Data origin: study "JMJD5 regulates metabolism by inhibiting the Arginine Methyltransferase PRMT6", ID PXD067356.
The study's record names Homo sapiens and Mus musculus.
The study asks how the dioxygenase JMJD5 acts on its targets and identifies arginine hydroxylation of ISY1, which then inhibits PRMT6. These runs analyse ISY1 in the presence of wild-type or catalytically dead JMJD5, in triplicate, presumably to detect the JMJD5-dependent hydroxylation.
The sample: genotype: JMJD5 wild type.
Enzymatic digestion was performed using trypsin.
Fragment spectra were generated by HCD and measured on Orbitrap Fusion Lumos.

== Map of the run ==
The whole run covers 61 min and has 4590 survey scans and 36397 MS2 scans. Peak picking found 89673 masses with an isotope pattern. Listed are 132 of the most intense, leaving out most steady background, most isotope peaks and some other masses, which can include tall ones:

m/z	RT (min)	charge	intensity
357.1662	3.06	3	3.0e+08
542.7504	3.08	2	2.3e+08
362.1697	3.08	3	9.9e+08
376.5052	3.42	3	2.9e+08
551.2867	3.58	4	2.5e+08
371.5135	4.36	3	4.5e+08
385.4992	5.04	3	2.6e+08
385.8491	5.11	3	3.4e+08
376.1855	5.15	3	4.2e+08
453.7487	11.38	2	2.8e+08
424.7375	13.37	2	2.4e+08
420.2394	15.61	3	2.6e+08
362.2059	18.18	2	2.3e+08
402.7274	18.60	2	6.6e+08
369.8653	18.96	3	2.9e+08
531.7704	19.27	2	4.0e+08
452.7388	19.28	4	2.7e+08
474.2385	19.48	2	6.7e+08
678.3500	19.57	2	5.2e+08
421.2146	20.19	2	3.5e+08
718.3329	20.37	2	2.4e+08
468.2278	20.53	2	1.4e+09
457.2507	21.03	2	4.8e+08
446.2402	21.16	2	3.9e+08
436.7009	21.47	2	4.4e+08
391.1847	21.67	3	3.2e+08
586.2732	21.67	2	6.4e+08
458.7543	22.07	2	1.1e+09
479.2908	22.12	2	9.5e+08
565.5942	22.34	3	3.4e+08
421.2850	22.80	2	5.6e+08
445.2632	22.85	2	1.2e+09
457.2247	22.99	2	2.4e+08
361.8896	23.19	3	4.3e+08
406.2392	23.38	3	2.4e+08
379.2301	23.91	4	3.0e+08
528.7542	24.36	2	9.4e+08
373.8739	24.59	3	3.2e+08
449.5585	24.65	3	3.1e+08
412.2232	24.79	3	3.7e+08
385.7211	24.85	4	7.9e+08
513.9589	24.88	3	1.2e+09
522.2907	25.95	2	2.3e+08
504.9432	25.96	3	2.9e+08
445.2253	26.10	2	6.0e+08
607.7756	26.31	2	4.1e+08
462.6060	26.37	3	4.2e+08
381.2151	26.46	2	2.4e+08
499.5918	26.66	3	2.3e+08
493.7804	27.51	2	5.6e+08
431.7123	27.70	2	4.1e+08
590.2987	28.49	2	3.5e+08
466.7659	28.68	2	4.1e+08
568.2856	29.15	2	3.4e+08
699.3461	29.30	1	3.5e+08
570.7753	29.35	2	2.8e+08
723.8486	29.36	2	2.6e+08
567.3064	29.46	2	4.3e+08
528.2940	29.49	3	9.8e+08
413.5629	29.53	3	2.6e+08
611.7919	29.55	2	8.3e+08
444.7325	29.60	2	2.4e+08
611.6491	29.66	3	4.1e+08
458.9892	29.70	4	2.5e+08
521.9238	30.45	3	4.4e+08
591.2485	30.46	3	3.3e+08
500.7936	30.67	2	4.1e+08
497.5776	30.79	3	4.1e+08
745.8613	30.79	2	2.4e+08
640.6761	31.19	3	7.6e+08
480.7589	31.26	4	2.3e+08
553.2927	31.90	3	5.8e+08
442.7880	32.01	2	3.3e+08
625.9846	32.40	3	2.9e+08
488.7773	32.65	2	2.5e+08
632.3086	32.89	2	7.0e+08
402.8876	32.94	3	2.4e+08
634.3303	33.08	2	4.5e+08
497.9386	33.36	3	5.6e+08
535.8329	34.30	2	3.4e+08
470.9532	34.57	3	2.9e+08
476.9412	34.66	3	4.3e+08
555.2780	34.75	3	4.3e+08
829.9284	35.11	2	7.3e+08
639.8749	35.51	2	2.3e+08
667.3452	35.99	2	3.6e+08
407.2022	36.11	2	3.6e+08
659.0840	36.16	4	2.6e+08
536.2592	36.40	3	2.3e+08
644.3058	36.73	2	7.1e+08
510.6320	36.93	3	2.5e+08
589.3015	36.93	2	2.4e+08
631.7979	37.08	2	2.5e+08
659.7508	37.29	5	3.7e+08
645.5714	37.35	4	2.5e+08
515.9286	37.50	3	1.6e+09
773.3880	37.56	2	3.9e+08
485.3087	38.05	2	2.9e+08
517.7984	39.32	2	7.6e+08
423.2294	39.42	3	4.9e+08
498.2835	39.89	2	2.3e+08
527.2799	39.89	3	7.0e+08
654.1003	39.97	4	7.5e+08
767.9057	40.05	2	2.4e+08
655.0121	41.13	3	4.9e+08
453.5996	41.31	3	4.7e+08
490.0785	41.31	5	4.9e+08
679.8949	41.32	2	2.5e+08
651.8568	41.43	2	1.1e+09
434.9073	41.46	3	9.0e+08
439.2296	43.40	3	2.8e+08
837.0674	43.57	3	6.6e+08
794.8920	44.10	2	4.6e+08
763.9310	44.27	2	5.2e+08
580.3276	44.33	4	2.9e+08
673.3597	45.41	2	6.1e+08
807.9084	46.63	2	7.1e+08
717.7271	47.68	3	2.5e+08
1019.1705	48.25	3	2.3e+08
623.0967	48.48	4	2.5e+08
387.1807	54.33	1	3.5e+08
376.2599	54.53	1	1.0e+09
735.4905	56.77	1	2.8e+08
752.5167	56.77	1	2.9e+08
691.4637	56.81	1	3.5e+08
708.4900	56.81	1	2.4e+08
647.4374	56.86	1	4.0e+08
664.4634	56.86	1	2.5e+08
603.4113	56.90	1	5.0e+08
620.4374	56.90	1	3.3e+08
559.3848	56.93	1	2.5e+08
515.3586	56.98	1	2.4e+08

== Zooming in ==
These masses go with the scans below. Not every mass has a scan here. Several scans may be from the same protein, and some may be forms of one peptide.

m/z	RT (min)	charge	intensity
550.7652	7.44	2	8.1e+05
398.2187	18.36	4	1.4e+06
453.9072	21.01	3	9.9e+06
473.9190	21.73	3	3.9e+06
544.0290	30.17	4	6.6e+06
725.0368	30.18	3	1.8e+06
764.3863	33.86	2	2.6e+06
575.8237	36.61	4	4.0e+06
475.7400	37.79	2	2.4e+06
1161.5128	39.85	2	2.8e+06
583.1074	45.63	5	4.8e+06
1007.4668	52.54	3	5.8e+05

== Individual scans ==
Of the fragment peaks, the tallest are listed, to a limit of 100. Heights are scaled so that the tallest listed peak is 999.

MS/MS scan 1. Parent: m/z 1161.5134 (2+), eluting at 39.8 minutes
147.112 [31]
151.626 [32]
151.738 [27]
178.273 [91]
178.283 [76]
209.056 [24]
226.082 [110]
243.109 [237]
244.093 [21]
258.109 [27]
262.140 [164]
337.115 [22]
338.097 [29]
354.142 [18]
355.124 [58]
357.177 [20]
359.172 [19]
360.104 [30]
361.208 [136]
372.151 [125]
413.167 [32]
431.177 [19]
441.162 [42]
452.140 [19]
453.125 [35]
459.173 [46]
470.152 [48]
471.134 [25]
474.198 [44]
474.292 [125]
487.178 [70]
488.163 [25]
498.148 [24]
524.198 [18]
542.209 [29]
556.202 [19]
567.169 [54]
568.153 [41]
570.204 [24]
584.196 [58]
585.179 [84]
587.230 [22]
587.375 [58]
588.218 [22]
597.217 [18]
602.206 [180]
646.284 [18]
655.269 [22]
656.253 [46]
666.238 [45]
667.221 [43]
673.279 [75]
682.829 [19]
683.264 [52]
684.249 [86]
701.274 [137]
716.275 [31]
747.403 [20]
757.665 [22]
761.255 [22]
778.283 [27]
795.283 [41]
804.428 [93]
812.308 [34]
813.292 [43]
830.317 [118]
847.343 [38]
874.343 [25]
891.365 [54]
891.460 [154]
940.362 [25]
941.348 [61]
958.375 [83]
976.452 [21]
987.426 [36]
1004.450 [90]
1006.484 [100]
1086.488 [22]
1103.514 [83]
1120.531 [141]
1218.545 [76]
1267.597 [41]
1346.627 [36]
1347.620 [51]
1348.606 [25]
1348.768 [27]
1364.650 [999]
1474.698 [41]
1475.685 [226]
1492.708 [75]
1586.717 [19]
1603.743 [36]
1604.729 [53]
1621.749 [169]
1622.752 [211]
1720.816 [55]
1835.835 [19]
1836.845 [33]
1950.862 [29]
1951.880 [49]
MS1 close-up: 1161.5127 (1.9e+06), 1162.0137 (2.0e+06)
ID: NQEDDVEQPFNDSGC[Carbamidomethyl]LLVDK - confident
Fragment annotation:
- 147.112: y(1)
- 226.082: b(2)-NH3
- 243.109: b(2)
- 258.109: int. QE
- 262.140: y(2)
- 354.142: b(3)-H2O
- 355.124: b(3)-NH3
- 357.177: int. VEQ
- 359.172: int. PFN
- 360.104: int. EDD
- 361.208: y(3)
- 372.151: b(3)
- 459.173: int. EDDV
- 470.152: b(4)-NH3
- 474.198: int. PFND
- 474.292: y(4)
- 487.178: b(4)
- 488.163: int. QEDD
- 584.196: b(5)-H2O
- 585.179: b(5)-NH3
- 587.375: y(5)
- 602.206: b(5)
- 673.279: a(6)
- 682.829: y(12)++
- 683.264: b(6)-H2O
- 684.249: b(6)-NH3
- 701.274: b(6)
- 747.403: y(6)
- 804.428: y(7)
- 812.308: b(7)-H2O
- 813.292: b(7)-NH3
- 830.317: b(7)
- 891.460: y(8)
- 940.362: b(8)-H2O
- 941.348: b(8)-NH3
- 958.375: b(8)
- 1006.484: y(9)
- 1120.531: y(10)
- 1267.597: y(11)
- 1347.620: y(12)-NH3
- 1364.650: y(12)
- 1474.698: y(13)-H2O
- 1475.685: y(13)-NH3
- 1492.708: y(13)
- 1603.743: y(14)-H2O
- 1604.729: y(14)-NH3
- 1621.749: y(14)
- 1622.752: y(14) isotope
- 1720.816: y(15)
- 1835.835: y(16)
- 1836.845: y(16) isotope
- 1950.862: y(17)
- 1951.880: y(17) isotope

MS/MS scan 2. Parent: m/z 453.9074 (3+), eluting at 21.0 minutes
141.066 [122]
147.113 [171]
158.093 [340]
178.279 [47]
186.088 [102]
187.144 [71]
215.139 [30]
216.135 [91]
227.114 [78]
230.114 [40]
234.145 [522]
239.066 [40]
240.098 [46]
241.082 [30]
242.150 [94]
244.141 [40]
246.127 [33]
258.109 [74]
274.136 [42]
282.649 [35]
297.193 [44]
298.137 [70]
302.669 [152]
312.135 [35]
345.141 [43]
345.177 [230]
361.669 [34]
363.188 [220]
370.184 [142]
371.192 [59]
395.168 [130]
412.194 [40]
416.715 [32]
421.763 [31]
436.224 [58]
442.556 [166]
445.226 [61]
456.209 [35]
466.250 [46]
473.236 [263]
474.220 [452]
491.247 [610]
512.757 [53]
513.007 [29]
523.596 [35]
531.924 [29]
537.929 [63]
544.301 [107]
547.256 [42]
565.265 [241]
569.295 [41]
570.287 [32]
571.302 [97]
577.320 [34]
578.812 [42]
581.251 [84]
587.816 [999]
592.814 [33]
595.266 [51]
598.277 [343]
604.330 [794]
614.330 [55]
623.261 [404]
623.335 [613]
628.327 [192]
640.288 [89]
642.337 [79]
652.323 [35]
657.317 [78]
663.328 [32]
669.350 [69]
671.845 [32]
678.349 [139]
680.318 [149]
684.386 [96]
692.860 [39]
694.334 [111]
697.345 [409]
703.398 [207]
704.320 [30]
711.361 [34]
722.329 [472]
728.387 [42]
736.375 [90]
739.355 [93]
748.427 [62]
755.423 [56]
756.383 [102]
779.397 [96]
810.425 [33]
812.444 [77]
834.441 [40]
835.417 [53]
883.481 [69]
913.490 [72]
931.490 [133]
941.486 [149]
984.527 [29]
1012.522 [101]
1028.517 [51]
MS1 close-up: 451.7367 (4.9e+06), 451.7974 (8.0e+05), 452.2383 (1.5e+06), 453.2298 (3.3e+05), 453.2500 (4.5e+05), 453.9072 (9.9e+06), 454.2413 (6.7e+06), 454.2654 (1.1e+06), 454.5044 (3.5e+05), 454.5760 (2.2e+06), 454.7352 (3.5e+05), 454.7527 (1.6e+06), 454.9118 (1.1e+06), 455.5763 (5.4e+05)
ID: NASRPMVIQESK - confident
Fragment annotation:
- 147.113: y(1)
- 158.093: a(2)
- 186.088: b(2)
- 216.135: y(2)-H2O
- 230.114: int. QE-CO
- 234.145: y(2)
- 240.098: int. QE-H2O
- 242.150: int. IQ
- 244.141: int. SR
- 246.127: y(4)++
- 258.109: int. QE
- 302.669: y(5)++
- 345.141: int. QES
- 345.177: y(3)-H2O
- 363.188: y(3)
- 370.184: b(7)-NH3++
- 371.192: int. IQE
- 412.194: b(4)-NH3
- 466.250: y(8)++
- 473.236: y(4)-H2O
- 474.220: y(4)-NH3
- 491.247: y(4)
- 544.301: y(9)++
- 578.812: y(10)-H2O++
- 587.816: y(10)++
- 604.330: y(5)
- 614.330: y(11)-H2O++
- 623.335: y(11)++
- 640.288: b(6)-NH3
- 657.317: b(6)
- 703.398: y(6)
- 728.387: a(7)
- 739.355: b(7)-NH3
- 756.383: b(7)
- 834.441: y(7)
- 913.490: y(8)-H2O
- 931.490: y(8)

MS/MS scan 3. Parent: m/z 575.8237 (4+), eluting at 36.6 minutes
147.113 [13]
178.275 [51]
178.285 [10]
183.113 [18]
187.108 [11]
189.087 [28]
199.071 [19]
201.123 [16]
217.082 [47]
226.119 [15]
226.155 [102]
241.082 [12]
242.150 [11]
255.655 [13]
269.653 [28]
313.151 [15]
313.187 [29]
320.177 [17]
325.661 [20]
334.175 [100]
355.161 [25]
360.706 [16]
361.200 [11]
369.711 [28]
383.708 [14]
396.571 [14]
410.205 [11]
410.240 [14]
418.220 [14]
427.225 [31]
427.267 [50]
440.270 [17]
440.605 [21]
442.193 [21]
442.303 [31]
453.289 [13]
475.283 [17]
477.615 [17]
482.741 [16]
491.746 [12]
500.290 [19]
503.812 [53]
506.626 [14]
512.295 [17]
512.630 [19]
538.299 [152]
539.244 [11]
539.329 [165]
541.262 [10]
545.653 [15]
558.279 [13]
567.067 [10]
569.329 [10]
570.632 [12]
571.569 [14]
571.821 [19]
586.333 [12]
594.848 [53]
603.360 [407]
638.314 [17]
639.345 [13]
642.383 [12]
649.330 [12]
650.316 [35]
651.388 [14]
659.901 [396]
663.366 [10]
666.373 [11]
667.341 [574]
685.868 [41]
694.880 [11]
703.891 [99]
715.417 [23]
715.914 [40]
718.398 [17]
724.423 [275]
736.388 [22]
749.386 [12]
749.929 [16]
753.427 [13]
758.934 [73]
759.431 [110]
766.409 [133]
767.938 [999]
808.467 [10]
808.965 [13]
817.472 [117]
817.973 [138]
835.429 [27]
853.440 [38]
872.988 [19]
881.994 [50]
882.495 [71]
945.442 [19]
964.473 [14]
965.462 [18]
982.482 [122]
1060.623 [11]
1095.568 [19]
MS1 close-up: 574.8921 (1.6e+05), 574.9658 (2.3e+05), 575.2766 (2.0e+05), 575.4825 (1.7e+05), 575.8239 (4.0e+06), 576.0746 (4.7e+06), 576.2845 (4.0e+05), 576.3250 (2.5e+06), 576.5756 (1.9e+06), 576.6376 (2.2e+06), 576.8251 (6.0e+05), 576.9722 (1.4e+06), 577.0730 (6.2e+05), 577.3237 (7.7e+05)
ID: KPSPQEVSELQATYRLLRGK - confident
Fragment annotation:
- 147.113: y(1)
- 187.108: y(2)-NH3
- 189.087: int. SE-CO
- 199.071: int. SE-H2O
- 217.082: int. SE
- 226.119: int. PQ
- 226.155: b(2)
- 242.150: int. LQ
- 269.653: b(5)++
- 313.151: int. SPQ
- 313.187: b(3)
- 325.661: b(6)-NH3++
- 334.175: b(6)++
- 355.161: int. PQE
- 383.708: b(7)++
- 410.205: int. PSPQ
- 410.240: b(4)
- 418.220: b(8)-H2O++
- 427.225: b(8)++
- 440.270: y(11)+++
- 440.605: y(11)+++ isotope
- 442.193: int. SPQE
- 453.289: y(7)++
- 482.741: b(9)-H2O++
- 491.746: b(9)++
- 503.812: y(8)++
- 512.295: y(13)+++
- 512.630: y(13)+++ isotope
- 538.299: b(5)
- 539.244: int. PSPQE
- 539.329: y(9)++
- 541.262: int. PQEVS
- 571.569: prec-NH3++++
- 571.821: prec-NH3++++ isotope
- 594.848: y(10)-NH3++
- 603.360: y(10)++
- 638.314: int. PSPQEV
- 639.345: a(6)
- 649.330: b(6)-H2O
- 650.316: b(6)-NH3
- 651.388: y(11)-NH3++
- 659.901: y(11)++
- 663.366: y(17)+++
- 667.341: b(6)
- 715.417: y(12)-H2O++
- 715.914: y(12)-NH3++
- 724.423: y(12)++
- 749.386: b(7)-NH3
- 758.934: y(13)-H2O++
- 759.431: y(13)-NH3++
- 766.409: b(7)
- 767.938: y(13)++
- 808.467: y(14)-H2O++
- 808.965: y(14)-NH3++
- 817.472: y(14)++
- 817.973: y(14)++ isotope
- 835.429: b(8)-H2O
- 853.440: b(8)
- 872.988: y(15)-H2O++
- 881.994: y(15)++
- 882.495: y(15)++ isotope
- 964.473: b(9)-H2O
- 965.462: b(9)-NH3
- 982.482: b(9)
- 1060.623: y(9)-NH3
- 1095.568: b(10)

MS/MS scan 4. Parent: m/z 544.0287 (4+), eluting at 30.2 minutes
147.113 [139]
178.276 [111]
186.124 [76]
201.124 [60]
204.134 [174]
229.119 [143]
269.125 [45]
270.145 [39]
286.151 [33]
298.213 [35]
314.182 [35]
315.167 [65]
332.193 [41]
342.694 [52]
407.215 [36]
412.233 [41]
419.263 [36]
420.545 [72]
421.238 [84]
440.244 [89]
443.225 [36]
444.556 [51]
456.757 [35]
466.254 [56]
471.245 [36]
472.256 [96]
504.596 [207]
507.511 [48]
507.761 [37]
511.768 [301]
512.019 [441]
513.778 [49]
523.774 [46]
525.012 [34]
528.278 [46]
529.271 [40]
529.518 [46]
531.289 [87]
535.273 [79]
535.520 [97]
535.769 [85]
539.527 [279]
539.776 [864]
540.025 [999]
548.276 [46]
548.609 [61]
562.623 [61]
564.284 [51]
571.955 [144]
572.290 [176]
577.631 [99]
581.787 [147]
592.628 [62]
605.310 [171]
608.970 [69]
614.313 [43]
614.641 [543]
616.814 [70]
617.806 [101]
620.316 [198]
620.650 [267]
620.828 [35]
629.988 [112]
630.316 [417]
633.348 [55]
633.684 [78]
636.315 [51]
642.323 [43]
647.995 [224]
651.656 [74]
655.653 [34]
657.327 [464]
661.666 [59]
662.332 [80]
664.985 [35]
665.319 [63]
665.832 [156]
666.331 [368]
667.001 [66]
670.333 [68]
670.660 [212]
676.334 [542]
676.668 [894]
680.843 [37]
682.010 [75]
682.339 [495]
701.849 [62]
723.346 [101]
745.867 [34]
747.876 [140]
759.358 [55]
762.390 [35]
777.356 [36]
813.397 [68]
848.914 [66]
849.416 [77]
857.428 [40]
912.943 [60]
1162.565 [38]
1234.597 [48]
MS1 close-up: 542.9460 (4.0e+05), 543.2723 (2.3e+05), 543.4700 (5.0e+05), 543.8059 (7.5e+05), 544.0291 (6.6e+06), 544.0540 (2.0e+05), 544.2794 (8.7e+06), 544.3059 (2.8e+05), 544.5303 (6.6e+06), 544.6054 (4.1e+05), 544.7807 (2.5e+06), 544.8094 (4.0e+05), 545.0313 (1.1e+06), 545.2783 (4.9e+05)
ID: ERIEREQWLRDMAQQGK - confident
Fragment annotation:
- 147.113: y(1)
- 186.124: y(2)-H2O
- 204.134: y(2)
- 269.125: b(2)-NH3
- 286.151: b(2)
- 314.182: y(3)-H2O
- 315.167: y(3)-NH3
- 332.193: y(3)
- 342.694: b(5)++
- 407.215: b(6)++
- 443.225: y(4)-NH3
- 466.254: b(10)+++
- 471.245: b(7)++
- 504.596: b(11)+++
- 511.768: y(16)++++
- 512.019: y(16)++++ isotope
- 523.774: y(9)++
- 528.278: b(4)
- 531.289: y(5)
- 539.527: prec-H2O++++
- 539.776: prec-NH3++++
- 540.025: prec-NH3++++ isotope
- 548.276: b(12)+++
- 548.609: b(12)+++ isotope
- 564.284: b(8)++
- 571.955: b(13)+++
- 572.290: b(13)+++ isotope
- 614.641: b(14)+++
- 616.814: y(10)++
- 620.828: b(9)++
- 629.988: y(15)+++
- 657.327: b(15)+++
- 662.332: y(6)
- 676.334: b(16)+++
- 676.668: b(16)+++ isotope
- 680.843: y(11)++
- 747.876: b(11)-NH3++
- 777.356: y(7)
- 813.397: b(12)-NH3++
- 848.914: b(13)-NH3++
- 849.416: b(13)-NH3++ isotope
- 857.428: b(13)++
- 912.943: b(14)-NH3++

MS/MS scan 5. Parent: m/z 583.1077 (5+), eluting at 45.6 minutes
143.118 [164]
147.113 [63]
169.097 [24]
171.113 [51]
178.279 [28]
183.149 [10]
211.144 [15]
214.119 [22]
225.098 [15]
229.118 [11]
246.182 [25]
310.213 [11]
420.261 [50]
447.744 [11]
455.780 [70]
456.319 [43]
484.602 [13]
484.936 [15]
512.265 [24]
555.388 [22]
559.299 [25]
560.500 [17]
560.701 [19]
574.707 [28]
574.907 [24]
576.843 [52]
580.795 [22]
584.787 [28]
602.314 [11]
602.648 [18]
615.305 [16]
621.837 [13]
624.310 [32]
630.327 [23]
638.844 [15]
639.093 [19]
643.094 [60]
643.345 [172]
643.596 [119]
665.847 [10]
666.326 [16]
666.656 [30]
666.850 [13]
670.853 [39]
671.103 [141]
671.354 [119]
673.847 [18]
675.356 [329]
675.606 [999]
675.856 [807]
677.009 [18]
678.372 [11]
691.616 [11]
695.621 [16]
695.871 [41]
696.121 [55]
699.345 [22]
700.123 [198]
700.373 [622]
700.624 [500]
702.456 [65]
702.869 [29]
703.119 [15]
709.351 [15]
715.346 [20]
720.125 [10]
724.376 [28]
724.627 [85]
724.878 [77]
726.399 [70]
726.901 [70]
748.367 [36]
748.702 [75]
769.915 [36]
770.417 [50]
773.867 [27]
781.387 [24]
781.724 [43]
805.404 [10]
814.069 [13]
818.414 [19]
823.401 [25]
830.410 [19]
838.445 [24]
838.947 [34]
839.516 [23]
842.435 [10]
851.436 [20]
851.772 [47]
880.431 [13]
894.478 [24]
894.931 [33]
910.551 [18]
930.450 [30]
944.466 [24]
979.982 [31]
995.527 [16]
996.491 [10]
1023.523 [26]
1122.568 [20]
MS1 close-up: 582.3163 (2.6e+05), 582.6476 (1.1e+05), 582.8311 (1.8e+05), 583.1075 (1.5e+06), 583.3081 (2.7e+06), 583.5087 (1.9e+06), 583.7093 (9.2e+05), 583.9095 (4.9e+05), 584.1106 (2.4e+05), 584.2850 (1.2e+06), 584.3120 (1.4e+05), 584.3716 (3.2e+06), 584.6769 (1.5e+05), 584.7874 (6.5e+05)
ID: [Carbamyl]-AVESLRAISHEHSPSDLEAHFVPLVK - doubtful
Fragment annotation:
- 147.113: y(1)
- 214.119: b(2)
- 246.182: y(2)
- 420.261: y(7)++
- 455.780: y(8)++
- 456.319: y(4)
- 484.602: y(13)+++
- 484.936: y(13)+++ isotope
- 555.388: y(5)
- 559.299: y(15)+++
- 576.843: y(10)++
- 602.314: y(16)+++
- 602.648: y(16)+++ isotope
- 677.009: y(18)+++
- 702.456: y(6)
- 726.399: y(13)++
- 726.901: y(13)++ isotope
- 769.915: y(14)++
- 770.417: b(7)
- 838.445: y(15)++
- 838.947: y(15)++ isotope
- 839.516: y(7)
- 880.431: b(16)++
- 910.551: y(8)

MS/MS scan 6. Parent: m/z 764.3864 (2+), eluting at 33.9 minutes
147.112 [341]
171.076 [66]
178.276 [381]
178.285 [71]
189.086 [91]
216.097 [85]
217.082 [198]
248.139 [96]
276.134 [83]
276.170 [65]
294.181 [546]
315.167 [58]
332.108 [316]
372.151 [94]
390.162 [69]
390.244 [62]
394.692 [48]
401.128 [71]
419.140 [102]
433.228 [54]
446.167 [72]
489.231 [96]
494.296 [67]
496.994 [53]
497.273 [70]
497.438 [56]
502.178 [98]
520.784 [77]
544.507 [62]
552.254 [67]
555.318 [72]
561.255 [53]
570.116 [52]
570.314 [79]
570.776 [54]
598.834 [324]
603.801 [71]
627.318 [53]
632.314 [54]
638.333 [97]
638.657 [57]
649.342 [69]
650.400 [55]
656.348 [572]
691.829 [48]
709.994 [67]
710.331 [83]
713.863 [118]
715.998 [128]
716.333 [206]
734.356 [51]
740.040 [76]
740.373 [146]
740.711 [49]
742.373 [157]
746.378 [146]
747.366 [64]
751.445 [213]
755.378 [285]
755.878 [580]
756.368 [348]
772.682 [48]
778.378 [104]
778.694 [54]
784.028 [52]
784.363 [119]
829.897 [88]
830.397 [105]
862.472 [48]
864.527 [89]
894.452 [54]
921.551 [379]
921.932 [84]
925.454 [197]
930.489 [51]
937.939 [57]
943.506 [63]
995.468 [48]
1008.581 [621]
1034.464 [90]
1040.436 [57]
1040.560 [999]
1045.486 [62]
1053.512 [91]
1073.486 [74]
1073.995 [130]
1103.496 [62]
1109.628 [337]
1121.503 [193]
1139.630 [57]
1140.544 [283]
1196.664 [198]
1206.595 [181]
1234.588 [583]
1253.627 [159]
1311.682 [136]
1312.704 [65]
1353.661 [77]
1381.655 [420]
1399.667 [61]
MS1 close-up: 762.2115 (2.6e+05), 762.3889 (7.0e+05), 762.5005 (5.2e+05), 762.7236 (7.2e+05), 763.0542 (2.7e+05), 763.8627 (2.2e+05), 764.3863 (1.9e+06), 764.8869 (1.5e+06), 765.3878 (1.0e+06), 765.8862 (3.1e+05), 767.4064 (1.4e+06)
ID: TDDSTSGLTRSIFK - confident
Fragment annotation:
- 147.112: y(1)
- 189.086: a(2)
- 217.082: b(2)
- 276.170: y(2)-H2O
- 294.181: y(2)
- 332.108: b(3)
- 401.128: b(4)-H2O
- 419.140: b(4)
- 494.296: y(4)
- 502.178: b(5)-H2O
- 552.254: b(11)-H2O++
- 555.318: y(10)++
- 561.255: b(11)++
- 598.834: y(11)++
- 650.400: y(5)
- 656.348: y(12)++
- 713.863: y(13)++
- 751.445: y(6)
- 755.378: prec-H2O++
- 755.878: prec-NH3++
- 864.527: y(7)
- 921.551: y(8)
- 1008.581: y(9)
- 1034.464: b(10)
- 1103.496: b(11)-H2O
- 1109.628: y(10)
- 1121.503: b(11)
- 1196.664: y(11)
- 1206.595: a(12)
- 1234.588: b(12)
- 1311.682: y(12)
- 1353.661: a(13)
- 1381.655: b(13)

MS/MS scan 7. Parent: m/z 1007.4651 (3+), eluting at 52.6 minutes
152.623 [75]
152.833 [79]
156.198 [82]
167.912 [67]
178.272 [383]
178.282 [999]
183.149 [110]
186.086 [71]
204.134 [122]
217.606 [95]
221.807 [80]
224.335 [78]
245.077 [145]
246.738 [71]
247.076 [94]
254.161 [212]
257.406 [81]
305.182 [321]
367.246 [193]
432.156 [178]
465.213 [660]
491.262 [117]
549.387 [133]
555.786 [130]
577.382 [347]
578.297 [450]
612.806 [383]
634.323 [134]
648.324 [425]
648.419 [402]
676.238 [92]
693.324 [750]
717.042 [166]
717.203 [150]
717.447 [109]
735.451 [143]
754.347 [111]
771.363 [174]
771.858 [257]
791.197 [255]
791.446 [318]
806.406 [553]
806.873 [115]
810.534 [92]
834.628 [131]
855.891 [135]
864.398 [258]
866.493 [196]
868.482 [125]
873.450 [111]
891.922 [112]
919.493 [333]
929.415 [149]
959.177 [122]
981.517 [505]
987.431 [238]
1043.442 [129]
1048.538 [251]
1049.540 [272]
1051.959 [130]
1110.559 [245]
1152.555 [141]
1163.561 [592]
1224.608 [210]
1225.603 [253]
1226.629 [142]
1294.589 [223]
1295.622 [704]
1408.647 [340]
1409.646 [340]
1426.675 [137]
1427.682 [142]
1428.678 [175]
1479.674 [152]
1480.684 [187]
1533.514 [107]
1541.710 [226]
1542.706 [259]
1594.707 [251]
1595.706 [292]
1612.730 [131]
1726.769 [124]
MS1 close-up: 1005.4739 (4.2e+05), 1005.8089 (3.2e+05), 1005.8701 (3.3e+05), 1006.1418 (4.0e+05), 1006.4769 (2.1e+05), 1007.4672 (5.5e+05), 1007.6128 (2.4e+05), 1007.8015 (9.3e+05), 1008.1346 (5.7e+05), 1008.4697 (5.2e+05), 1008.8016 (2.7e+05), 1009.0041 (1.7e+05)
ID: PRLPLASMDENAMDANMDELLDLC[Carbamidomethyl]TGK - confident
Fragment annotation:
- 186.086: int. NA
- 204.134: y(2)
- 245.077: int. DE
- 247.076: int. MD
- 254.161: b(2)
- 305.182: y(3)
- 367.246: b(3)
- 432.156: int. NAMD
- 465.213: y(4)
- 491.262: b(9)++
- 549.387: a(5)
- 555.786: b(10)++
- 577.382: b(5)
- 578.297: y(5)
- 612.806: b(11)++
- 648.324: b(12)++
- 648.419: b(6)
- 693.324: y(6)
- 717.447: b(7)-H2O
- 735.451: b(7)
- 771.363: b(14)++
- 771.858: b(14)++ isotope
- 806.406: y(7)
- 806.873: b(15)++
- 866.493: b(8)
- 919.493: y(8)
- 929.415: b(17)++
- 981.517: b(9)
- 1048.538: y(9)
- 1049.540: y(9) isotope
- 1110.559: b(10)
- 1163.561: y(10)
- 1224.608: b(11)
- 1225.603: b(11) isotope
- 1294.589: y(11)
- 1408.647: y(12)
- 1409.646: b(13)-NH3
- 1426.675: b(13)
- 1427.682: b(13) isotope
- 1428.678: b(13) 2nd isotope
- 1479.674: y(13)
- 1480.684: y(13) isotope
- 1541.710: b(14)
- 1542.706: b(14) isotope
- 1594.707: y(14)
- 1595.706: b(15)-NH3
- 1612.730: b(15)

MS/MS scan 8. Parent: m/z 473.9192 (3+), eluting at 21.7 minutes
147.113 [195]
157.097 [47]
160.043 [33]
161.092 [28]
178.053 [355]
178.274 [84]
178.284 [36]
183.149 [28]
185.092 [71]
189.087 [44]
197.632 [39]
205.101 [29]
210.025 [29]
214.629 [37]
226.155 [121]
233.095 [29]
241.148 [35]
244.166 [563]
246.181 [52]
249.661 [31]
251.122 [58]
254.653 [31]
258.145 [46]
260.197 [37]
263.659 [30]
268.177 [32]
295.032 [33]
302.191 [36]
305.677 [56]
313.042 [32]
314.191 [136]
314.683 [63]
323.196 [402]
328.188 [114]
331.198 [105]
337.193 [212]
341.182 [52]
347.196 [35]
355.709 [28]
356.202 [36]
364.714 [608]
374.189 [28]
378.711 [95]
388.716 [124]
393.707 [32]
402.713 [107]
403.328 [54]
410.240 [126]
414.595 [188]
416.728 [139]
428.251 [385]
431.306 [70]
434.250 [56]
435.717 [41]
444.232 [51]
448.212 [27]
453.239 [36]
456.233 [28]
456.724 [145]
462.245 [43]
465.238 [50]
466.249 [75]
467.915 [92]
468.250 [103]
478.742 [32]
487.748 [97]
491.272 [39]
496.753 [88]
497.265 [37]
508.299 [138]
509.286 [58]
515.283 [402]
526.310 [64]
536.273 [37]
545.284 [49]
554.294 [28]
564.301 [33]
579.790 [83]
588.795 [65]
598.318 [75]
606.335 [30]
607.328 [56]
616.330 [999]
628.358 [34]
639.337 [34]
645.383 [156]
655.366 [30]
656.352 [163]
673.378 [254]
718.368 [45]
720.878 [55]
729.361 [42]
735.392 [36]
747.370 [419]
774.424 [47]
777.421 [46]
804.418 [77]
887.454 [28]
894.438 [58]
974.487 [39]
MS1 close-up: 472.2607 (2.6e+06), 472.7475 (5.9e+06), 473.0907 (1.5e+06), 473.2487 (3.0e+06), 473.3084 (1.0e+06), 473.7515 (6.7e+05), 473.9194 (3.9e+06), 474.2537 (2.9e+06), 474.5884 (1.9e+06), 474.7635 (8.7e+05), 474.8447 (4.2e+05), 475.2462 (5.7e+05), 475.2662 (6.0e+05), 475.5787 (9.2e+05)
ID: KRGPSFMTSPSPK - confident
Fragment annotation:
- 147.113: y(1)
- 157.097: y(3)-H2O++
- 161.092: int. TS-CO
- 185.092: int. PS
- 189.087: int. TS
- 205.101: int. MT-CO
- 214.629: y(4)++
- 226.155: y(2)-H2O
- 233.095: int. MT
- 244.166: y(2)
- 254.653: b(5)-H2O++
- 258.145: y(5)++
- 263.659: b(5)++
- 268.177: b(2)-NH3
- 328.188: b(6)-H2O++
- 331.198: y(3)
- 337.193: b(6)++
- 374.189: y(7)++
- 393.707: b(7)-H2O++
- 402.713: b(7)++
- 410.240: y(4)-H2O
- 428.251: y(4)
- 444.232: b(8)-H2O++
- 453.239: b(8)++
- 467.915: prec-H2O+++
- 468.250: prec-H2O+++ isotope
- 487.748: b(9)-H2O++
- 496.753: b(9)++
- 508.299: b(5)-H2O
- 509.286: b(5)-NH3
- 515.283: y(5)
- 526.310: b(5)
- 536.273: b(10)-H2O++
- 545.284: b(10)++
- 579.790: b(11)-H2O++
- 588.795: b(11)++
- 598.318: y(6)-H2O
- 616.330: y(6)
- 645.383: a(6)
- 655.366: b(6)-H2O
- 656.352: b(6)-NH3
- 673.378: b(6)
- 729.361: y(7)-H2O
- 747.370: y(7)
- 804.418: b(7)
- 887.454: b(8)-H2O
- 894.438: y(8)
- 974.487: b(9)-H2O

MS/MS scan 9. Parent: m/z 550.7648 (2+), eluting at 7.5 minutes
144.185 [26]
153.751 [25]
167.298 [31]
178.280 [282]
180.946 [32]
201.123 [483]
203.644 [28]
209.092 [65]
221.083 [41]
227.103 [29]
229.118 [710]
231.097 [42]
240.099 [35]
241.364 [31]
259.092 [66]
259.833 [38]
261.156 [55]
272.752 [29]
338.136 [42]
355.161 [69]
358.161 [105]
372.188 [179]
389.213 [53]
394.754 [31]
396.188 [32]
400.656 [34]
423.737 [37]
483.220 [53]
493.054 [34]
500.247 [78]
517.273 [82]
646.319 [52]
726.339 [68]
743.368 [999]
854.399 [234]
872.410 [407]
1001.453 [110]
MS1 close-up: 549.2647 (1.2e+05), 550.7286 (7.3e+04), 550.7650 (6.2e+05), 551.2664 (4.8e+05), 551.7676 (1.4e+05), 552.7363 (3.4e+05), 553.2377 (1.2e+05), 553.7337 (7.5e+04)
ID: VEEPEQQNK - confident
Fragment annotation:
- 201.123: a(2)
- 209.092: int. EP-H2O
- 227.103: int. EP
- 229.118: b(2)
- 231.097: int. EE-CO
- 259.092: int. EE
- 261.156: y(2)
- 355.161: int. PEQ
- 358.161: b(3)
- 372.188: y(6)++
- 389.213: y(3)
- 483.220: int. PEQQ
- 500.247: y(4)-NH3
- 517.273: y(4)
- 646.319: y(5)
- 726.339: y(6)-NH3
- 743.368: y(6)
- 854.399: y(7)-H2O
- 872.410: y(7)
- 1001.453: y(8)

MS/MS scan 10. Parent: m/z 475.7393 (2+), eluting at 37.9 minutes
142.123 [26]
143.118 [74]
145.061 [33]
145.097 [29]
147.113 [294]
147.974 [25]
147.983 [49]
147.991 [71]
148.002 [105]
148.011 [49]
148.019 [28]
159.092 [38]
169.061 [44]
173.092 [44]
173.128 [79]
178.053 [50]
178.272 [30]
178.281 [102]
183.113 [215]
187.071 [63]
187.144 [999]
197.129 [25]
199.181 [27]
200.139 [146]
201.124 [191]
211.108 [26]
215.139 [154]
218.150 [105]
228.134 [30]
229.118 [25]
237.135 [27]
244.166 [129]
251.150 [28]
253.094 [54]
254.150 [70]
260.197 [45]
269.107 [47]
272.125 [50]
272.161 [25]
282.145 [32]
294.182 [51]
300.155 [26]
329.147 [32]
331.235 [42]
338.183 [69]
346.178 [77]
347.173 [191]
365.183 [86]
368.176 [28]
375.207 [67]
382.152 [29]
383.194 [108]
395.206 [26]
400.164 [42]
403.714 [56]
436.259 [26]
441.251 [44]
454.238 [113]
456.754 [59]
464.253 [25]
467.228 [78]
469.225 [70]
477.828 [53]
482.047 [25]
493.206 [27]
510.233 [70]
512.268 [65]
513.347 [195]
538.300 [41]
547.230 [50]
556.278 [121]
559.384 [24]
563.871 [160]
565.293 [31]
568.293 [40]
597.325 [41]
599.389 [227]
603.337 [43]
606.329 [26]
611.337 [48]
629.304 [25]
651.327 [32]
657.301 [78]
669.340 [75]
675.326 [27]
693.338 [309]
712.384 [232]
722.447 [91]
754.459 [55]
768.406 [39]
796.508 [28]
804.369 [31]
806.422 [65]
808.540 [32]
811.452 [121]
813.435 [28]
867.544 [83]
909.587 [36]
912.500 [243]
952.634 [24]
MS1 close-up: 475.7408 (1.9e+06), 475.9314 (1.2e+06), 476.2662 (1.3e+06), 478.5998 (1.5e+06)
ID: [Carbamyl]-TIHDFFK - fairly confident
Fragment annotation:
- 145.061: b(1)
- 147.113: y(1)
- 294.182: y(2)
- 347.173: y(5)++
- 395.206: b(3)
- 403.714: y(6)++
- 441.251: y(3)
- 467.228: prec-NH3++
- 510.233: b(4)
- 556.278: y(4)
- 629.304: a(5)
- 657.301: b(5)
- 675.326: y(5)-H2O
- 693.338: y(5)
- 804.369: b(6)
- 806.422: y(6)

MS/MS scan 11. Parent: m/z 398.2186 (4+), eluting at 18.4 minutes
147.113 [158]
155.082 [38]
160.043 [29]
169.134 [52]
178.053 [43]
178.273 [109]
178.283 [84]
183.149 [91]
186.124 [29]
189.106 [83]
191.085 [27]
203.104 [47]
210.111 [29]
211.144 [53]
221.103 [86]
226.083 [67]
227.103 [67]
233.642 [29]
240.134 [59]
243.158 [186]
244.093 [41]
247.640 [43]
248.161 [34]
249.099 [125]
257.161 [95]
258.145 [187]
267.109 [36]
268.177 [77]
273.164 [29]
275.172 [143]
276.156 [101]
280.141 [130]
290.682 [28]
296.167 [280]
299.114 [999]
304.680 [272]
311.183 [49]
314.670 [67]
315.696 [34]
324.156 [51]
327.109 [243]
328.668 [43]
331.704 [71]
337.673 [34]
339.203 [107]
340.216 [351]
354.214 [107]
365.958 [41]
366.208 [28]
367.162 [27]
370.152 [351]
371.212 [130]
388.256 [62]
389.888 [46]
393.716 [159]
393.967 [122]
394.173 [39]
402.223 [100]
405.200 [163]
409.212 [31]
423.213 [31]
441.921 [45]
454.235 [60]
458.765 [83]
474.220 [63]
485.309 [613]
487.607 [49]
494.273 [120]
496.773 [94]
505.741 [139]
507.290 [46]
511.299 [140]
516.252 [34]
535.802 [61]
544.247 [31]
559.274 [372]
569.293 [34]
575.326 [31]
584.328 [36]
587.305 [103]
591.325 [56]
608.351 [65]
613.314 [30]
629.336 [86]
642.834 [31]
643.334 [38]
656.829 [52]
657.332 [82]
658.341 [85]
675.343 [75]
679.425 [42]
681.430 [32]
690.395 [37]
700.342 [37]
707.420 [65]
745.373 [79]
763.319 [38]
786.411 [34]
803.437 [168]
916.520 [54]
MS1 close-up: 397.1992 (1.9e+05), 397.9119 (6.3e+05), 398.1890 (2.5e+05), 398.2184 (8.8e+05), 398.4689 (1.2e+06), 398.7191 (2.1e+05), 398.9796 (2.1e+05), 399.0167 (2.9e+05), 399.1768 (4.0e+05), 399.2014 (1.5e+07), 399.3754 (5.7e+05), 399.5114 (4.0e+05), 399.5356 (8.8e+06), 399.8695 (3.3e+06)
ID: EHRPGPIGNERSLK - confident
Fragment annotation:
- 147.113: y(1)
- 203.104: b(3)-H2O++
- 249.099: b(2)-H2O
- 267.109: b(2)
- 280.141: b(5)-H2O++
- 311.183: int. RPG
- 328.668: b(6)-H2O++
- 337.673: b(6)++
- 365.958: y(13)++++
- 366.208: y(13)++++ isotope
- 389.888: y(11)+++
- 393.716: prec-H2O++++
- 393.967: prec-H2O++++ isotope
- 402.223: y(7)++
- 405.200: b(3)-H2O
- 423.213: b(3)
- 441.921: y(12)+++
- 458.765: y(8)++
- 487.607: y(13)+++
- 507.290: y(9)++
- 535.802: y(10)++
- 559.274: b(5)-H2O
- 575.326: y(11)-H2O++
- 584.328: y(11)++
- 613.314: b(11)-H2O++
- 656.829: b(12)-H2O++
- 657.332: b(12)-H2O++ isotope
- 786.411: y(7)-NH3
- 803.437: y(7)
- 916.520: y(8)
Probably co-isolated: KRPEPVPIQK, 3+, precursor 397.91. Ions: y(2) 275.172, y(3) 388.256, y(4) 485.309, b(4) 511.299, b(5) 608.351, y(6) 681.430, b(6) 707.420

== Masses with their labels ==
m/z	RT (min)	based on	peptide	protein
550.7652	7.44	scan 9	VEEPEQQNK	CLSPN
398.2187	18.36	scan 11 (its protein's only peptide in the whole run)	EHRPGPIGNERSLK	PRRC2B (rests on one peptide)
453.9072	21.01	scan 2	NASRPMVIQESK	CLSPN
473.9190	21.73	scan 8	KRGPSFMTSPSPK	CLSPN
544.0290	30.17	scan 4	ERIEREQWLRDMAQQGK	CLSPN
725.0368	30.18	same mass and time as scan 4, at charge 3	ERIEREQWLRDMAQQGK	CLSPN
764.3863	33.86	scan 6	TDDSTSGLTRSIFK	CLSPN
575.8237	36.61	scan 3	KPSPQEVSELQATYRLLRGK	TRIP4
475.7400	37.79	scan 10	[Carbamyl]-TIHDFFK	CLSPN
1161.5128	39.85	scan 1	NQEDDVEQPFNDSGC[Carbamidomethyl]LLVDK	CLSPN
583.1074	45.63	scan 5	[Carbamyl]-AVESLRAISHEHSPSDLEAHFVPLVK (only a guess)	PPP2R1A, if the peptide is right
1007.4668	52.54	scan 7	PRLPLASMDENAMDANMDELLDLC[Carbamidomethyl]TGK	CLSPN

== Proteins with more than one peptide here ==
- Scans 1, 2, 4, 6, 7, 8, 9 and 10: 8 peptides of Claspin (CLSPN, Q9HAW4). These scans cover residues 193-212, 313-319, 471-479, 892-918, 1175-1191, 1221-1232, 1306-1318 and 1322-1335 of its 1339 residues.